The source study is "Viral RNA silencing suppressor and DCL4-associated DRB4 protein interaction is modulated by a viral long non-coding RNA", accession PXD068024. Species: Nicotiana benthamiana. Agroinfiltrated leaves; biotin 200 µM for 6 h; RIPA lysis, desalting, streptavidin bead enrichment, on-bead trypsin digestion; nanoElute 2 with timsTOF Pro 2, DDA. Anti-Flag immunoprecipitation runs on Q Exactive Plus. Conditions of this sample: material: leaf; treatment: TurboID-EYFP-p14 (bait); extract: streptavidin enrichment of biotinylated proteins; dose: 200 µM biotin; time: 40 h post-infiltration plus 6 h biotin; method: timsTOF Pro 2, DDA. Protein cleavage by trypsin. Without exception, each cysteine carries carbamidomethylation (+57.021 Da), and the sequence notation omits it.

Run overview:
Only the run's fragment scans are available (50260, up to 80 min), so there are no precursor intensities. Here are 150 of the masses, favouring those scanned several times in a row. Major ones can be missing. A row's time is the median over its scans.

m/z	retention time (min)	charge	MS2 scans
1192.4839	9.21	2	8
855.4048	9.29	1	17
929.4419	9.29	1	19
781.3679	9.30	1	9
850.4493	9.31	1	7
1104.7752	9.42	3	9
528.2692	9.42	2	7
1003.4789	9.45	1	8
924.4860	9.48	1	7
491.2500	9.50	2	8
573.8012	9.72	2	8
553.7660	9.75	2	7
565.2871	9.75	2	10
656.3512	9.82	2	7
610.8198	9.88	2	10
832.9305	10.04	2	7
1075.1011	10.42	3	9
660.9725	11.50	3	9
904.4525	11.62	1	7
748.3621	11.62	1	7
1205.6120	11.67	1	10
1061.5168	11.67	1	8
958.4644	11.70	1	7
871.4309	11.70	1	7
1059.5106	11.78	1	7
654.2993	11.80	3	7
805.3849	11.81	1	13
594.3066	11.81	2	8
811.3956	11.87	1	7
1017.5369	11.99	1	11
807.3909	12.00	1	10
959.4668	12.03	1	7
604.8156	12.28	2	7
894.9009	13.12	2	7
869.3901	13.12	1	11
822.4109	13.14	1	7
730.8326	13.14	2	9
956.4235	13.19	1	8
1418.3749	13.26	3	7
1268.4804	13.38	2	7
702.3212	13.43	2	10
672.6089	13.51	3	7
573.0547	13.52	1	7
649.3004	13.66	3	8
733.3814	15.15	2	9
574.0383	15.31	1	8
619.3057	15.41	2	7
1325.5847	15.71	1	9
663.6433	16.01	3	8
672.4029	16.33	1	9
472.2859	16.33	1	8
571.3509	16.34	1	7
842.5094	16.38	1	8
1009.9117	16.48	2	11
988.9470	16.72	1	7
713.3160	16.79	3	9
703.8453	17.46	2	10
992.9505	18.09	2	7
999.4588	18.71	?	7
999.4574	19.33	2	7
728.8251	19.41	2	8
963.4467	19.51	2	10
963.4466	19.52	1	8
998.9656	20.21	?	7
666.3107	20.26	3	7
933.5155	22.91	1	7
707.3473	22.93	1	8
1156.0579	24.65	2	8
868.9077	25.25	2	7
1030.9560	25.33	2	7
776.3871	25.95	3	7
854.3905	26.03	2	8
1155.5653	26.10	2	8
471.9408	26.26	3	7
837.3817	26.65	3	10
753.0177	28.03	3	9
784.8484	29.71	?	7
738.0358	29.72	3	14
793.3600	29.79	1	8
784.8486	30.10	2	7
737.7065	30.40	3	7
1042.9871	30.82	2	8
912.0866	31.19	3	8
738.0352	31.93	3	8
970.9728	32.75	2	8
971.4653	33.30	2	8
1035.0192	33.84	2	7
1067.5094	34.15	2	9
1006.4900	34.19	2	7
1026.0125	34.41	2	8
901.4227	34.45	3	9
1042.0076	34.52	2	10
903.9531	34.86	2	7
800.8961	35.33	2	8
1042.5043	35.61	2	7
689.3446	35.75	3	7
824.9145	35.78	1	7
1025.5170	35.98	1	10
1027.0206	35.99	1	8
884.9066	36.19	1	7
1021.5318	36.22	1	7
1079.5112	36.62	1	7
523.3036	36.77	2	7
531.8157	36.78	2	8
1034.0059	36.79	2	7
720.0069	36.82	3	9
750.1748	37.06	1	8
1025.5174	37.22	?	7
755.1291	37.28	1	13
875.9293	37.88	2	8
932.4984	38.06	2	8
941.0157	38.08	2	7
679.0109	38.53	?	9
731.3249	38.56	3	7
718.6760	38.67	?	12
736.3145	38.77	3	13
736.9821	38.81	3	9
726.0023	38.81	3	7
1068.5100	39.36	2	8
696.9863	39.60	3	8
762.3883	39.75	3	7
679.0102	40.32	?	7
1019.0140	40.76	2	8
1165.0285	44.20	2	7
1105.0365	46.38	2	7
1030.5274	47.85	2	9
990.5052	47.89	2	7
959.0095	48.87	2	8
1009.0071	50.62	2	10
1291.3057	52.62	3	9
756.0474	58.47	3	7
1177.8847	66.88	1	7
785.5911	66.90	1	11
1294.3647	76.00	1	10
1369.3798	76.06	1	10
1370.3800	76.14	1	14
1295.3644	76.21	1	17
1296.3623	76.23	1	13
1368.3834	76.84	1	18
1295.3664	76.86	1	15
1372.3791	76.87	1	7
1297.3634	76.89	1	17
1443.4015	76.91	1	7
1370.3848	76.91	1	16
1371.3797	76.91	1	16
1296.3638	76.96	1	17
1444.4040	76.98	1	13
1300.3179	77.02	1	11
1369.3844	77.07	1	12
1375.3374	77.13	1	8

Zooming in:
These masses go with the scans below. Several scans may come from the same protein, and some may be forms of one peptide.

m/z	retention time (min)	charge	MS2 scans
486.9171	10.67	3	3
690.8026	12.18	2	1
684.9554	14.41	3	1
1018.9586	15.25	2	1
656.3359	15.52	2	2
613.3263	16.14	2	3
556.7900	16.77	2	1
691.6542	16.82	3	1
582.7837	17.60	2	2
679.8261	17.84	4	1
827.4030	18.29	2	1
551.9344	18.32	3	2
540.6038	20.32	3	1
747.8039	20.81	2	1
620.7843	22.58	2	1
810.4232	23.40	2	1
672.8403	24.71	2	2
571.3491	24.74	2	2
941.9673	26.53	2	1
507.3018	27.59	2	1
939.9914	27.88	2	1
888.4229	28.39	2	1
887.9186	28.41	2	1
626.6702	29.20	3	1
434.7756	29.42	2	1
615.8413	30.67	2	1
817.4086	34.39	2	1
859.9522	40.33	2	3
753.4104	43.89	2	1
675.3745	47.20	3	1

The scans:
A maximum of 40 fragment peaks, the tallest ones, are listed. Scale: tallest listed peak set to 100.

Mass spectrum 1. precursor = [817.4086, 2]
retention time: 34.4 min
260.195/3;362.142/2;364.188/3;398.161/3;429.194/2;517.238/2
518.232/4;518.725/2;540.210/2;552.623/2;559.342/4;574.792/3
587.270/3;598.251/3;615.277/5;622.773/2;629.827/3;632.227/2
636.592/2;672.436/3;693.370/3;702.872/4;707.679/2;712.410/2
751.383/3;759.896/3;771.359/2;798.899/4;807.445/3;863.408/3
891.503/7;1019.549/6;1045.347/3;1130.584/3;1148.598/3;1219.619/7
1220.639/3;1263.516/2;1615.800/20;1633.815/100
Top hit: DNGKAEESMLGEILK (0.99)
Identified fragments:
260.195 y2
398.161 b4-NH3
559.342 y5
574.792 y10++
598.251 b6-NH3
615.277 b6
672.436 y6
702.872 y13++
751.383 y14-NH3++
759.896 y14++
1019.549 y9
1130.584 y10-H2O
1148.598 y10
1219.619 y11
1633.815 prec

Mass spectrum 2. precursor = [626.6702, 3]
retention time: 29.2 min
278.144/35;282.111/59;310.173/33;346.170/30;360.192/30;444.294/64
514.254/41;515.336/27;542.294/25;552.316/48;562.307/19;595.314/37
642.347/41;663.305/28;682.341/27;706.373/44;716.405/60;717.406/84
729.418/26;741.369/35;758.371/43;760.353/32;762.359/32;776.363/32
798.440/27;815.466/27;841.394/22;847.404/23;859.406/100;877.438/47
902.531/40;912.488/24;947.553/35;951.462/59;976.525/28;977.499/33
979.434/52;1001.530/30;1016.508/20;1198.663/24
Top hit: ITSDPYVTVSVSNAVVAR (0.90)
Identified fragments:
360.192 internal PYV
444.294 y4
514.254 b5
515.336 y5
716.405 y7
758.371 b7-H2O
798.440 y8-NH3
815.466 y8
859.406 b8-H2O
877.438 b8

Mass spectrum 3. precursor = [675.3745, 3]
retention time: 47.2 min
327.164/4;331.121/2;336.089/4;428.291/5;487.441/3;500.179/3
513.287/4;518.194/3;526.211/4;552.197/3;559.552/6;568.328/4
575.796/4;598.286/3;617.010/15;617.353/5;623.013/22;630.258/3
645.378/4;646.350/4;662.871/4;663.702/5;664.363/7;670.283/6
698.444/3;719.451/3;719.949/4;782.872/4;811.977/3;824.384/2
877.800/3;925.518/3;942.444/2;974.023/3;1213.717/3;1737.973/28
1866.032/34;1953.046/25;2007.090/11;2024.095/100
Top hit: ASQDDALLQLDRIPDILK (0.90)
Identified fragments:
568.328 y5-NH3
698.444 y6
811.977 y14++
942.444 b9
1737.973 y15
1866.032 y16
2024.095 prec

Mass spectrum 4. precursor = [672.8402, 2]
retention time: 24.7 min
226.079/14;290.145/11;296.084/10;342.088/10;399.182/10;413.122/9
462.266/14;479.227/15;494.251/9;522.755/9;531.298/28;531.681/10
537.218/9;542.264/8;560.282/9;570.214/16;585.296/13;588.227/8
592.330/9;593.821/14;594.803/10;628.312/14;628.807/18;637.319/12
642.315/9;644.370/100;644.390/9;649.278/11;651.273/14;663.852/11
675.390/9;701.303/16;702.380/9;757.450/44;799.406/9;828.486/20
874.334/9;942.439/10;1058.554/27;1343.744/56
Top hit: ASQDDALLQLDR (0.99)
Identified fragments:
290.145 y2
531.298 y4
570.214 b6-H2O
585.296 y10-NH3++
588.227 b6
628.312 y11-H2O++
628.807 y11-NH3++
637.319 y11++
644.370 y5
701.303 b7
757.450 y6
828.486 y7
942.439 b9
1058.554 y9

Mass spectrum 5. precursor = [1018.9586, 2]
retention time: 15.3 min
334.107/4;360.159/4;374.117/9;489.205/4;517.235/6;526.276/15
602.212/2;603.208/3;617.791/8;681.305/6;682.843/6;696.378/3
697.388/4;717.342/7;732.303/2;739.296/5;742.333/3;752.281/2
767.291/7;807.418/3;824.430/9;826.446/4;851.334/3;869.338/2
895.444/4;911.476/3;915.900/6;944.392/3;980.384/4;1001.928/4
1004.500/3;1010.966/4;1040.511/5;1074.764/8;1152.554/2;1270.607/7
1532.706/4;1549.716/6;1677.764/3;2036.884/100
Top hit: MVEEDYTEESQAVDHVR (0.90)
Identified fragments:
360.159 b3
489.205 b4
526.276 y4
696.378 y6
717.342 y12++
739.296 a6
767.291 b6
807.418 y7-NH3
824.430 y7
911.476 y8
1040.511 y9
1270.607 y11
1677.764 y14
2036.884 prec

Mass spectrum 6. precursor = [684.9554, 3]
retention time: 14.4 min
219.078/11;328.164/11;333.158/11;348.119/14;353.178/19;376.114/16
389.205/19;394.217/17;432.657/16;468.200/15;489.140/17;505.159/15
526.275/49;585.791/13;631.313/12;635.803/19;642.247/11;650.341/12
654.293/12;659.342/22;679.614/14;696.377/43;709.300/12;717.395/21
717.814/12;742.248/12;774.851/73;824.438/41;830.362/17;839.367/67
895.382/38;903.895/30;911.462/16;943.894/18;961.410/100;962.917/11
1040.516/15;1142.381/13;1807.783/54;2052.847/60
Compared with scan 5, the neutral mass is about 15.94 Da heavier. Shared peaks include that scan's y4, y6, y7, y8 and y9.
Top hit: M[Oxidation]VEEDYTEESQAVDHVR (0.90)
Identified fragments:
394.217 y3-NH3
526.275 y4
635.803 y11++
696.377 y6
774.851 y13++
824.438 y7
830.362 y14-H2O++
839.367 y14++
895.382 y15-NH3++
903.895 y15++
911.462 y8
1040.516 y9

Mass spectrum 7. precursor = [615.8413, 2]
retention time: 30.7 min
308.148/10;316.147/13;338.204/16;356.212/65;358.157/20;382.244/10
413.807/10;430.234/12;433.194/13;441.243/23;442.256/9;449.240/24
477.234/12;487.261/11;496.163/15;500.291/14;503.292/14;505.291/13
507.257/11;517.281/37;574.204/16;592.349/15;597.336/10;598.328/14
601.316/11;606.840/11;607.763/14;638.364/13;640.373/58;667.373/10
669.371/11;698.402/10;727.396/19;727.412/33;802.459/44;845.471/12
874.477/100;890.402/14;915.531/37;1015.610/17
Top hit: TDVISVVPLCK (0.70)
Identified fragments:
316.147 b3
517.281 y4
597.336 b6-H2O
606.840 prec-H2O++
698.402 y6-NH3
802.459 y7
915.531 y8

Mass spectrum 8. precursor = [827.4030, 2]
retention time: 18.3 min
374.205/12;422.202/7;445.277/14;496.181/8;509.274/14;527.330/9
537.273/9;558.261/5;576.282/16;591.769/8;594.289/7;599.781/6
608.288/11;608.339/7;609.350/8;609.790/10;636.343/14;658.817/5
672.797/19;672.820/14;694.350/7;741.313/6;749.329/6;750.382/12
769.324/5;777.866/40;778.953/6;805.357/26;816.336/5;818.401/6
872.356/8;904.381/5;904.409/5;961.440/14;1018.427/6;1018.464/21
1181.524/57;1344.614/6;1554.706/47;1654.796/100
Top hit: VPLYYGGVGGDHEYK (0.99)
Identified fragments:
374.205 internal PLY
537.273 internal PLYY
558.261 y4-H2O
576.282 y4
594.289 internal PLYYG
608.288 b12++
636.343 b5
672.797 y12++
672.820 b13++
750.382 b7
777.866 y14++
805.357 y7
818.401 prec-H2O++
904.409 y8
961.440 y9
1018.464 y10
1181.524 y11
1344.614 b13
1554.706 y14

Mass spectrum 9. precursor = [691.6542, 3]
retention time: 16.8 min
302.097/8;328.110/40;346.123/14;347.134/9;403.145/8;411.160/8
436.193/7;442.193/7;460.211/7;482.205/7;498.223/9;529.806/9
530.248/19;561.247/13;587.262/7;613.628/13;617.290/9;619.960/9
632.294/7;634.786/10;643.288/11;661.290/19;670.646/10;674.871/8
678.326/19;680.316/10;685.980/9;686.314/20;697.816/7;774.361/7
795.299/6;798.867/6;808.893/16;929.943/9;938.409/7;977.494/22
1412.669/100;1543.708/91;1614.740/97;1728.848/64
Top hit: DTEIAMGSYQPHHTWATK (0.90)
Identified fragments:
328.110 b3-H2O
346.123 b3
530.248 b5
661.290 b6
678.326 y11++
685.980 prec-NH3+++
686.314 prec-NH3+++ 13C
798.867 y14-H2O++
977.494 y8
1412.669 y12
1543.708 y13
1614.740 y14

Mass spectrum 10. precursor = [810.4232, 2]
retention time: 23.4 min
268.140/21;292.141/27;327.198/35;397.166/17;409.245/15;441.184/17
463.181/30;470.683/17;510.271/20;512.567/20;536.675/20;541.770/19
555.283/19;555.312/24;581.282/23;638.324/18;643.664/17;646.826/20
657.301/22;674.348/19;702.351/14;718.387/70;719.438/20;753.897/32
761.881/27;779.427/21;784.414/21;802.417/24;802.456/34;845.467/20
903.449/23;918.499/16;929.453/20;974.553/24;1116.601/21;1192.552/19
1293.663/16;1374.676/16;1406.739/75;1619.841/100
Top hit: NVLIDM[Oxidation]SIHTAYVK (0.99)
Identified fragments:
327.198 b3
409.245 y3
555.312 b5
638.324 y11-H2O++
702.351 b6
718.387 y6
918.499 y8
1293.663 y11
1374.676 b12
1406.739 y12
1619.841 prec

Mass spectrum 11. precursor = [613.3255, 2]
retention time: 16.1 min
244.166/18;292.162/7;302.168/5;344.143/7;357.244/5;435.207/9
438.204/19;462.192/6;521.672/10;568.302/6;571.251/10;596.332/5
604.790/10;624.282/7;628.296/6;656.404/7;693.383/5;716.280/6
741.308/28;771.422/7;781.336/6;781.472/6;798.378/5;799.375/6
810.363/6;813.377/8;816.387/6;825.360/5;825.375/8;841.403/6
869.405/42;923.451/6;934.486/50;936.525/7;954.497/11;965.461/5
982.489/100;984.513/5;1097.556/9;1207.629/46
Top hit: KYYDEVAIPK (0.99)
Identified fragments:
244.166 y2
292.162 b2
344.143 internal DEV
357.244 y3
435.207 b7++
438.204 b3-NH3
656.404 y6
771.422 y7
781.336 b6-NH3
798.378 b6
869.405 b7
934.486 y8
954.497 a8
965.461 b8-NH3
982.489 b8
1097.556 y9

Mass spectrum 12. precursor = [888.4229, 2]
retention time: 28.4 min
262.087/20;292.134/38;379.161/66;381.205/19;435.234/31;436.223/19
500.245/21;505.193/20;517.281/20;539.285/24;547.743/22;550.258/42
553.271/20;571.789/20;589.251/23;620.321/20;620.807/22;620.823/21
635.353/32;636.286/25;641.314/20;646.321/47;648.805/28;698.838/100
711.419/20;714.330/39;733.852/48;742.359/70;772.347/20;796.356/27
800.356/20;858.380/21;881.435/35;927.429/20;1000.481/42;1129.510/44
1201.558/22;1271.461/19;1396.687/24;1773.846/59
Top hit: YQSPVAEISSYDYPR with an M+1 precursor (0.99)
Identified fragments:
292.134 b2
379.161 b3
435.234 y3
550.258 y4
641.314 y11-H2O++
646.321 b6
698.838 y12++
733.852 y13-NH3++
742.359 y13++
800.356 y6
1000.481 y8
1129.510 y9
1396.687 y12

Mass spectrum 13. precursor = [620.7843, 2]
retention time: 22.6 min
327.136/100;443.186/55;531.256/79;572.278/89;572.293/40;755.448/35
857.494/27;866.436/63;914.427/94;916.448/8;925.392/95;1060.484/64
Top hit: YYNLDAYYR (0.90)
Identified fragments:
327.136 b2
572.278 y4
914.427 y7
1060.484 y8-NH3

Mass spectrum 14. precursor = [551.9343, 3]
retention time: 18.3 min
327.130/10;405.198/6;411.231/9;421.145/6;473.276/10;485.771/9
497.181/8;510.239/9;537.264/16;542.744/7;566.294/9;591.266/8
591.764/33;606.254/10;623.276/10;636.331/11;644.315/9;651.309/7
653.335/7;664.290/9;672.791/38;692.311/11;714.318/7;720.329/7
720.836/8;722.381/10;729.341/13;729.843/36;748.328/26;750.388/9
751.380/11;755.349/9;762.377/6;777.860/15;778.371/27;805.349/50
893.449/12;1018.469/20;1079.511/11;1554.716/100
Same neutral mass as scan 8, in a different charge state and at about the same time. The peaks in common include scan 8's b5, b7, y7, y10, y12++, y14 and y14++.
Top hit: VPLYYGGVGGDHEYK (0.99)
Identified fragments:
473.276 b4
591.266 y11++
636.331 b5
664.290 y12-NH3++
672.791 y12++
720.329 y13-H2O++
720.836 y13-NH3++
729.341 y13++
748.328 y6
750.388 b7
777.860 y14++
805.349 y7
1018.469 y10
1554.716 y14

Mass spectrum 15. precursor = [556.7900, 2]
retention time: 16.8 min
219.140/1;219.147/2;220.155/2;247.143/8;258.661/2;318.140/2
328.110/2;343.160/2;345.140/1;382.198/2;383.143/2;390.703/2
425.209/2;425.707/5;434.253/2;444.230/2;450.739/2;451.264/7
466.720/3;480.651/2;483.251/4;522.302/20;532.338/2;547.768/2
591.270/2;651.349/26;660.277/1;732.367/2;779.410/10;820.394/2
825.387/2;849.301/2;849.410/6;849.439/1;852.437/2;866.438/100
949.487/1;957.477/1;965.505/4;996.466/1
Top hit: FVSQEAYLR (0.99)
Identified fragments:
219.147 a2
247.143 b2
345.140 internal SQE
425.209 y7-NH3++
444.230 b4-H2O
451.264 y3
483.251 y8++
522.302 y4
591.270 b5
651.349 y5
779.410 y6
825.387 b7
849.410 y7-NH3
866.438 y7
965.505 y8

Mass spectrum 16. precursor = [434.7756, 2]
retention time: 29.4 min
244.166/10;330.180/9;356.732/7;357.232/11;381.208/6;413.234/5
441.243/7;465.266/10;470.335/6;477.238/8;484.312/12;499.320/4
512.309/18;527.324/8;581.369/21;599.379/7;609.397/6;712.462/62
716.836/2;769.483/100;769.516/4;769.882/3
Top hit: VGLELIPK (0.99)
Identified fragments:
244.166 y2
356.732 y6++
470.335 y4
484.312 a5
512.309 b5
581.369 y5-H2O
599.379 y5
712.462 y6
769.483 y7

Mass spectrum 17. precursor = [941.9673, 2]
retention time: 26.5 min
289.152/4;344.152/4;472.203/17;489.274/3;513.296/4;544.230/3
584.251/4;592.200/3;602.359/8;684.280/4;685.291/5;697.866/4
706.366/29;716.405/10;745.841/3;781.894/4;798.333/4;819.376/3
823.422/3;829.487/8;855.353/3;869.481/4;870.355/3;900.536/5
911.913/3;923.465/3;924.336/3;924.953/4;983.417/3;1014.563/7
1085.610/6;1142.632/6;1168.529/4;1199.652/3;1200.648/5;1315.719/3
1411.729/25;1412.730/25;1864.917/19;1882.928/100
Top hit: IDDQPDGGANALNINSLR (0.99)
Identified fragments:
344.152 b3
472.203 b4
489.274 y4
602.359 y5
684.280 b6
697.866 y14-NH3++
706.366 y14++
716.405 y6
798.333 b8
829.487 y7
900.536 y8
983.417 b10
1014.563 y9
1085.610 y10
1142.632 y11
1199.652 y12
1411.729 y14
1412.730 y14 13C
1882.928 prec

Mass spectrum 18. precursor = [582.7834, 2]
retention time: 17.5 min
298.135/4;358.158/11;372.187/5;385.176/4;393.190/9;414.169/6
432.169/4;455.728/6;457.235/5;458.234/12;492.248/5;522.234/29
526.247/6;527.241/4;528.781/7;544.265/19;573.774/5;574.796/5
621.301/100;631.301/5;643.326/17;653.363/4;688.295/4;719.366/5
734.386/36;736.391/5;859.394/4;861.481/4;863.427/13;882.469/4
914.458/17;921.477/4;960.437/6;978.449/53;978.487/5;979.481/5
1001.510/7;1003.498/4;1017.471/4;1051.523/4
Top hit: SVDELVEM[Oxidation]AR (0.99)
Identified fragments:
358.158 internal DEL
393.190 y3
458.234 y4-CH4SO
522.234 y4
526.247 b5-H2O
544.265 b5
573.774 prec-H2O++
621.301 y5
643.326 b6
734.386 y6
863.427 y7
914.458 y8-CH4SO
960.437 y8-H2O
978.449 y8

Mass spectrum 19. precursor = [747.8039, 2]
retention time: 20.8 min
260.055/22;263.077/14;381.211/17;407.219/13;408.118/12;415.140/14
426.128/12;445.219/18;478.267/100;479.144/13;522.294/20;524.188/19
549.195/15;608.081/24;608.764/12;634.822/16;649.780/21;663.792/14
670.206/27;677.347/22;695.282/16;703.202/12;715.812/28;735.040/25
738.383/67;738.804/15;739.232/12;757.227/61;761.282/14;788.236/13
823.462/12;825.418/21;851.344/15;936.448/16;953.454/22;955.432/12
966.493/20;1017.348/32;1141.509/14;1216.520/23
Top hit: DYDM[Oxidation]ESPYPFSK (0.90)
Identified fragments:
381.211 y3
478.267 y4
479.144 internal DM[Oxidation]ES
608.764 y10++
670.206 b5
715.812 prec-CH4SO++
738.383 y6
738.804 prec-H2O++
739.232 b6-H2O
757.227 b6
825.418 y7
936.448 y8-H2O
1017.348 b8
1216.520 y10

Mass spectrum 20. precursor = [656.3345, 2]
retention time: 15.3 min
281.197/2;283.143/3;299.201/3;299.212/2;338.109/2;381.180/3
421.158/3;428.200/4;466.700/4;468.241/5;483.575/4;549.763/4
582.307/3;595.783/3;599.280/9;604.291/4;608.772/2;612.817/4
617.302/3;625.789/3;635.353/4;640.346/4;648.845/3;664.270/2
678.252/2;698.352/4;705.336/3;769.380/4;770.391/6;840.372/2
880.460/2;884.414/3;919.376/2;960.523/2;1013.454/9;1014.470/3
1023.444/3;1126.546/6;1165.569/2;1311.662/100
Top hit: GKLEDAVMYGTK (0.99)
Identified fragments:
281.197 b3-H2O
299.212 b3
468.241 y4
599.280 y5
698.352 y6
769.380 y7
884.414 y8
1013.454 y9
1126.546 y10
1165.569 b11
1311.662 prec

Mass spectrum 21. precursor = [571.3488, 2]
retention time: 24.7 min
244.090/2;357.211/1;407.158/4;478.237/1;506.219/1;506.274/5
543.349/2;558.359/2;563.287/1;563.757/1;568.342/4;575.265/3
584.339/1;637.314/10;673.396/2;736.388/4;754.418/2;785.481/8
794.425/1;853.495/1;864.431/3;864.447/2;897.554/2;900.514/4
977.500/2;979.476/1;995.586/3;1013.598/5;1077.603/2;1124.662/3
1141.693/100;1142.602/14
Top hit: KLDNLIGGLAK (0.90)
Identified fragments:
357.211 b3
558.359 y6
584.339 b5
785.481 y8
900.514 y9
995.586 b10
1013.598 y10
1141.693 prec

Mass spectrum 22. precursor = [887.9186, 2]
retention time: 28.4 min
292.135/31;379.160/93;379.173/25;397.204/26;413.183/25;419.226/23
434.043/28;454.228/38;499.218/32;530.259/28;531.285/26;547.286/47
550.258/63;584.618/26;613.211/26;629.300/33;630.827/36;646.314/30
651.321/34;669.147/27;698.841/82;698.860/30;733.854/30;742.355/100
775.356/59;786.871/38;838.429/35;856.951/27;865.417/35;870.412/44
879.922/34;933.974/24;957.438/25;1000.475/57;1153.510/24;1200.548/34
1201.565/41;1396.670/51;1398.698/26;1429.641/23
Top hit: YQSPVAEISSYDYPR (0.90)
Identified fragments:
292.135 b2
379.160 b3
397.204 internal PVAE
550.258 y4
629.300 b6-NH3
646.314 b6
698.841 y12++
733.854 y13-NH3++
742.355 y13++
775.356 b7
1000.475 y8
1200.548 y10
1396.670 y12

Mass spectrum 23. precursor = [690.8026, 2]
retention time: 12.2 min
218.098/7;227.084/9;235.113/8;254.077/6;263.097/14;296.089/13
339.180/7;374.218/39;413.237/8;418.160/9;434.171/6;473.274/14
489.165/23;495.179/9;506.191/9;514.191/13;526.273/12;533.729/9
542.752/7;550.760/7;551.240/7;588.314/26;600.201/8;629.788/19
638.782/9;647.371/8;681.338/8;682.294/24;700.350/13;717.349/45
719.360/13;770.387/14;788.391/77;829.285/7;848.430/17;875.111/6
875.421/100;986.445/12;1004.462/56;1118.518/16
Top hit: DFNESAEDVAQR (0.99)
Identified fragments:
374.218 y3
473.274 y4
489.165 b4-NH3
506.191 b4
550.760 y10-H2O++
551.240 y10-NH3++
588.314 y5
682.294 prec-NH3++
717.349 y6
770.387 y7-H2O
788.391 y7
875.421 y8
986.445 y9-H2O
1004.462 y9
1118.518 y10

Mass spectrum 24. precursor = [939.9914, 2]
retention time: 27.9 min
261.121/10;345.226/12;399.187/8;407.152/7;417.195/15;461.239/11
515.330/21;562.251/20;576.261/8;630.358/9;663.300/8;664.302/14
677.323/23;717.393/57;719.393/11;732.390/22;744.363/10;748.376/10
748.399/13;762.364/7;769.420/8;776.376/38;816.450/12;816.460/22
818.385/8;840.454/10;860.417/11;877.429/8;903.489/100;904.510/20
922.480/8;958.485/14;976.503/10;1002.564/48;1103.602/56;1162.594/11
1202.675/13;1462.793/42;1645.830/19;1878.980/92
Compared with scan 2, this peptide measures about 0.98 Da heavier. The peaks in common include that scan's b8 and y5. Shifted by that mass: scan 2's y7 to 717.393, y8 to 816.460.
Top hit: ITSDPYVTVSVSN[Deamidated]AVVAR (0.99)
Identified fragments:
345.226 y3
399.187 b4-H2O
417.195 b4
461.239 internal PYVT
515.330 y5
630.358 y6
677.323 b6
717.393 y7
776.376 b7
816.460 y8
877.429 b8
903.489 y9
958.485 b9-H2O
976.503 b9
1002.564 y10
1103.602 y11
1162.594 b11
1202.675 y12
1462.793 y14
1878.980 prec

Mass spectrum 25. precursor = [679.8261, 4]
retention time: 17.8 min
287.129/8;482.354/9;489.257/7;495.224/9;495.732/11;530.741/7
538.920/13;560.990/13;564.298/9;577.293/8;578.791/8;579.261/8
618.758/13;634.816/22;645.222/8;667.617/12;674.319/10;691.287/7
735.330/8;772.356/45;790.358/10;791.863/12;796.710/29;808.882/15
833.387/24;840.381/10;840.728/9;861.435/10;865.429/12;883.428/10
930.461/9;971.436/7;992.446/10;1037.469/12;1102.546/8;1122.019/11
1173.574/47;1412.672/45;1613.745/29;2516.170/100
Top hit: SLEGTRDTEIAMGSYQPHHTWATK (0.90)
Identified fragments:
489.257 y8++
495.224 b9++
538.920 y14+++
634.816 y10++
772.356 y13++
971.436 b9-H2O
1102.546 b10
1173.574 b11
1412.672 y12
2516.170 y22

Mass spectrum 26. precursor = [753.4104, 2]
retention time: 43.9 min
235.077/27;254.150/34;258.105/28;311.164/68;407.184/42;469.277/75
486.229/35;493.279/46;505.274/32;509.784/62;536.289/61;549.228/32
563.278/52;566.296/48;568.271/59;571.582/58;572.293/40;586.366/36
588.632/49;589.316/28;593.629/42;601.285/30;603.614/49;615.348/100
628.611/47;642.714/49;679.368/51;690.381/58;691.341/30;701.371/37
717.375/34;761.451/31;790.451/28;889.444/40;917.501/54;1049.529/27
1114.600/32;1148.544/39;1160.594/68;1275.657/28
Top hit: IIGTFTGVQENLTI (0.90)
Identified fragments:
572.293 y5-NH3
589.316 y5
615.348 b6-H2O
690.381 b7
717.375 y6
917.501 b9
1160.594 b11

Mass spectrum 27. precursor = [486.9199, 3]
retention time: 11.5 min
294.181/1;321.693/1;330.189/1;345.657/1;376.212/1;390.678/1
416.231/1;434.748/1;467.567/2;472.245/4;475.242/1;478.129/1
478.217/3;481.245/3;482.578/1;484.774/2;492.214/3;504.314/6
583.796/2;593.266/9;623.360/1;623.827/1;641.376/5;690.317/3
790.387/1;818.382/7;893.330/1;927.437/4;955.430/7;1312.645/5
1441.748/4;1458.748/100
Top hit: GRYDTPQHPIFK (0.99)
Identified fragments:
294.181 y2
345.657 b6++
478.217 b8++
481.245 prec-NH3+++
492.214 b4
504.314 y4
593.266 b5
641.376 y5
690.317 b6
818.382 b7
927.437 a8
955.430 b8
1312.645 b11
1458.748 prec

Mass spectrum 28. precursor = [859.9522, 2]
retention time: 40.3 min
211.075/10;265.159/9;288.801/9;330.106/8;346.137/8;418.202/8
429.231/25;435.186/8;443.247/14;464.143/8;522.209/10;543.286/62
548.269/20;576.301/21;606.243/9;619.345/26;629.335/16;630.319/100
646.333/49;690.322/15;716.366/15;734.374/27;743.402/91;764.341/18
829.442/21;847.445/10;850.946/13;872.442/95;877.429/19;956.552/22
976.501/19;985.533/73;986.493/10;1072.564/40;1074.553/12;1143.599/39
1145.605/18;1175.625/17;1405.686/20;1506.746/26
Top hit: LVTDFASLELSPVDGR (0.99)
Identified fragments:
429.231 b4
435.186 internal TDFA
443.247 internal SLEL
543.286 y5
576.301 b5
629.335 b6-H2O
630.319 y6
716.366 b7-H2O
734.374 b7
743.402 y7
829.442 b8-H2O
847.445 b8
850.946 prec-H2O++
872.442 y8
976.501 b9
985.533 y9
1072.564 y10
1143.599 y11
1405.686 y13
1506.746 y14

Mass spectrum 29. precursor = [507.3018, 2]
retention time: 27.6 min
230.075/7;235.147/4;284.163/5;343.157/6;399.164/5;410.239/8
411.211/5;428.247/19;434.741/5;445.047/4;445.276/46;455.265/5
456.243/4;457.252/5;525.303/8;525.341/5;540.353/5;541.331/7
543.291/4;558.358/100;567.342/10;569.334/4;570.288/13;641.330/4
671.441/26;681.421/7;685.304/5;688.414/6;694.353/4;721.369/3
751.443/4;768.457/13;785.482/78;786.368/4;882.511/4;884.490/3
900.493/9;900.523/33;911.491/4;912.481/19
Relative to scan 21, this peptide measures about 128.09 Da lighter. Recurring here: scan 21's y6, y8 and y9. Moved by the same mass: scan 21's b5 to 456.243 (b4 here).
Top hit: LDNLIGGLAK (0.99)
Identified fragments:
230.075 internal DN
343.157 b3
428.247 y5-NH3
445.276 y5
456.243 b4
541.331 y6-NH3
558.358 y6
569.334 b5
671.441 y7
768.457 y8-NH3
785.482 y8
882.511 y9-H2O
900.523 y9

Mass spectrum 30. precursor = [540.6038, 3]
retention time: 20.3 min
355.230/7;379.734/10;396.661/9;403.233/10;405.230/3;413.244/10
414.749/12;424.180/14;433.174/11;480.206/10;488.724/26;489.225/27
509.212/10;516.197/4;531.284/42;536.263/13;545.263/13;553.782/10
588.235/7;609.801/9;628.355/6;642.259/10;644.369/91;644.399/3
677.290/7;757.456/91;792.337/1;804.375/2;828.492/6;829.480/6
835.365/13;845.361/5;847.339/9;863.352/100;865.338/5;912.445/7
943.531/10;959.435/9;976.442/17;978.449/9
Against scan 4, the neutral mass is about 275.12 Da heavier. Shared peaks include scan 4's y5, y6 and y7. Shifted by that mass: scan 4's b6 to 863.352 (b8 here), b7 to 976.442 (b9 here).
Top hit: M[Oxidation]KASQDDALLQLDR (0.90)
Identified fragments:
355.230 internal LLQ
396.661 b7++
403.233 y3
414.749 y7++
480.206 b9-NH3++
488.724 b9++
489.225 b9++ 13C
531.284 y4
536.263 b10-H2O++
545.263 b10++
644.369 y5
677.290 b6
757.456 y6
828.492 y7
863.352 b8
912.445 b9-CH4SO
943.531 y8
976.442 b9

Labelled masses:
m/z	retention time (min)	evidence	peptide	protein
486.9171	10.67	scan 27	GRYDTPQHPIFK	Phospholipase D (A0A1U7VED3)
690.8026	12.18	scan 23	DFNESAEDVAQR	Clustered mitochondria protein homolog isoform X1 (A0A1U7X404)
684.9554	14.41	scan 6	M[Oxidation]VEEDYTEESQAVDHVR	Clustered mitochondria protein homolog isoform X1 (A0A1U7X404)
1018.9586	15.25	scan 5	MVEEDYTEESQAVDHVR	Clustered mitochondria protein homolog isoform X1 (A0A1U7X404)
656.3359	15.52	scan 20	GKLEDAVMYGTK	Clustered mitochondria protein homolog isoform X1 (A0A1U7X404)
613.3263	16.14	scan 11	KYYDEVAIPK	Clustered mitochondria protein homolog isoform X1 (A0A1U7X404)
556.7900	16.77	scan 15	FVSQEAYLR	Clustered mitochondria protein homolog isoform X1 (A0A1U7X404)
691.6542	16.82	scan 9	DTEIAMGSYQPHHTWATK	Phospholipase D (A0A1U7VED3)
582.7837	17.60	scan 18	SVDELVEM[Oxidation]AR	Clustered mitochondria protein homolog isoform X1 (A0A1U7X404)
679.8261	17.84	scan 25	SLEGTRDTEIAMGSYQPHHTWATK	Phospholipase D (A0A1U7VED3)
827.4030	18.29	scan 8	VPLYYGGVGGDHEYK	Phospholipase D (A0A1U7VED3)
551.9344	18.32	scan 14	VPLYYGGVGGDHEYK	Phospholipase D (A0A1U7VED3)
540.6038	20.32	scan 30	M[Oxidation]KASQDDALLQLDR	Phospholipase D (A0A1U7VED3)
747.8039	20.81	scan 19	DYDM[Oxidation]ESPYPFSK	Clustered mitochondria protein homolog isoform X1 (A0A1U7X404)
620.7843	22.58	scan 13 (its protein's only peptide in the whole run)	YYNLDAYYR	RNA-binding protein 25 (A0A1U7X5M4) (rests on one peptide)
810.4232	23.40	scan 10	NVLIDM[Oxidation]SIHTAYVK	Phospholipase D (A0A1U7VED3)
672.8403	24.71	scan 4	ASQDDALLQLDR	Phospholipase D (A0A1U7VED3)
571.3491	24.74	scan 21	KLDNLIGGLAK	Phospholipase D (A0A1U7VED3)
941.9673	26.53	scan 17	IDDQPDGGANALNINSLR	Clustered mitochondria protein homolog isoform X1 (A0A1U7X404)
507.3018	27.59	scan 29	LDNLIGGLAK	Phospholipase D (A0A1U7VED3)
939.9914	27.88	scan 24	ITSDPYVTVSVSN[Deamidated]AVVAR	Phospholipase D (A0A1U7VED3)
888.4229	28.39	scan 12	YQSPVAEISSYDYPR with an M+1 precursor	Clustered mitochondria protein homolog isoform X1 (A0A1U7X404)
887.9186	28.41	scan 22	YQSPVAEISSYDYPR	Clustered mitochondria protein homolog isoform X1 (A0A1U7X404)
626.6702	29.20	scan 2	ITSDPYVTVSVSNAVVAR	Phospholipase D (A0A1U7VED3)
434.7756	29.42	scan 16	VGLELIPK	Clustered mitochondria protein homolog isoform X1 (A0A1U7X404)
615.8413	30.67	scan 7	TDVISVVPLCK (uncertain)	a variant or close relative of Clustered mitochondria protein homolog isoform X1 (A0A1U7X404), if the peptide is right
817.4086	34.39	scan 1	DNGKAEESMLGEILK	Phospholipase D (A0A1U7VED3)
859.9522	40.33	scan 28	LVTDFASLELSPVDGR	Clustered mitochondria protein homolog isoform X1 (A0A1U7X404)
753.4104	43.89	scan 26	IIGTFTGVQENLTI	Phospholipase D (A0A1U7VED3)
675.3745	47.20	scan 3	ASQDDALLQLDRIPDILK	Phospholipase D (A0A1U7VED3)

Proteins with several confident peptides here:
- Scans 1, 2, 3, 4, 8, 9, 10, 14, 21, 24, 25, 26, 27, 29 and 30: 13 peptides of Phospholipase D (LOC104217796, A0A1U7VED3, Nicotiana sylvestris). These scans cover residues 58-68, 79-96, 186-200, 275-289, 394-405, 467-486, 534-547, 720-743 and 834-847 of its 847 residues.
- Scans 5, 6, 11, 12, 15, 16, 17, 18, 19, 20, 22, 23 and 28: 11 peptides of Clustered mitochondria protein homolog isoform X1 (LOC104234895, A0A1U7X404, Nicotiana sylvestris). These scans cover residues 97-113, 438-449, 501-518, 664-672, 684-719, 841-860, 894-905 and 1517-1531 of its 1717 residues. Scan 7 may belong here too.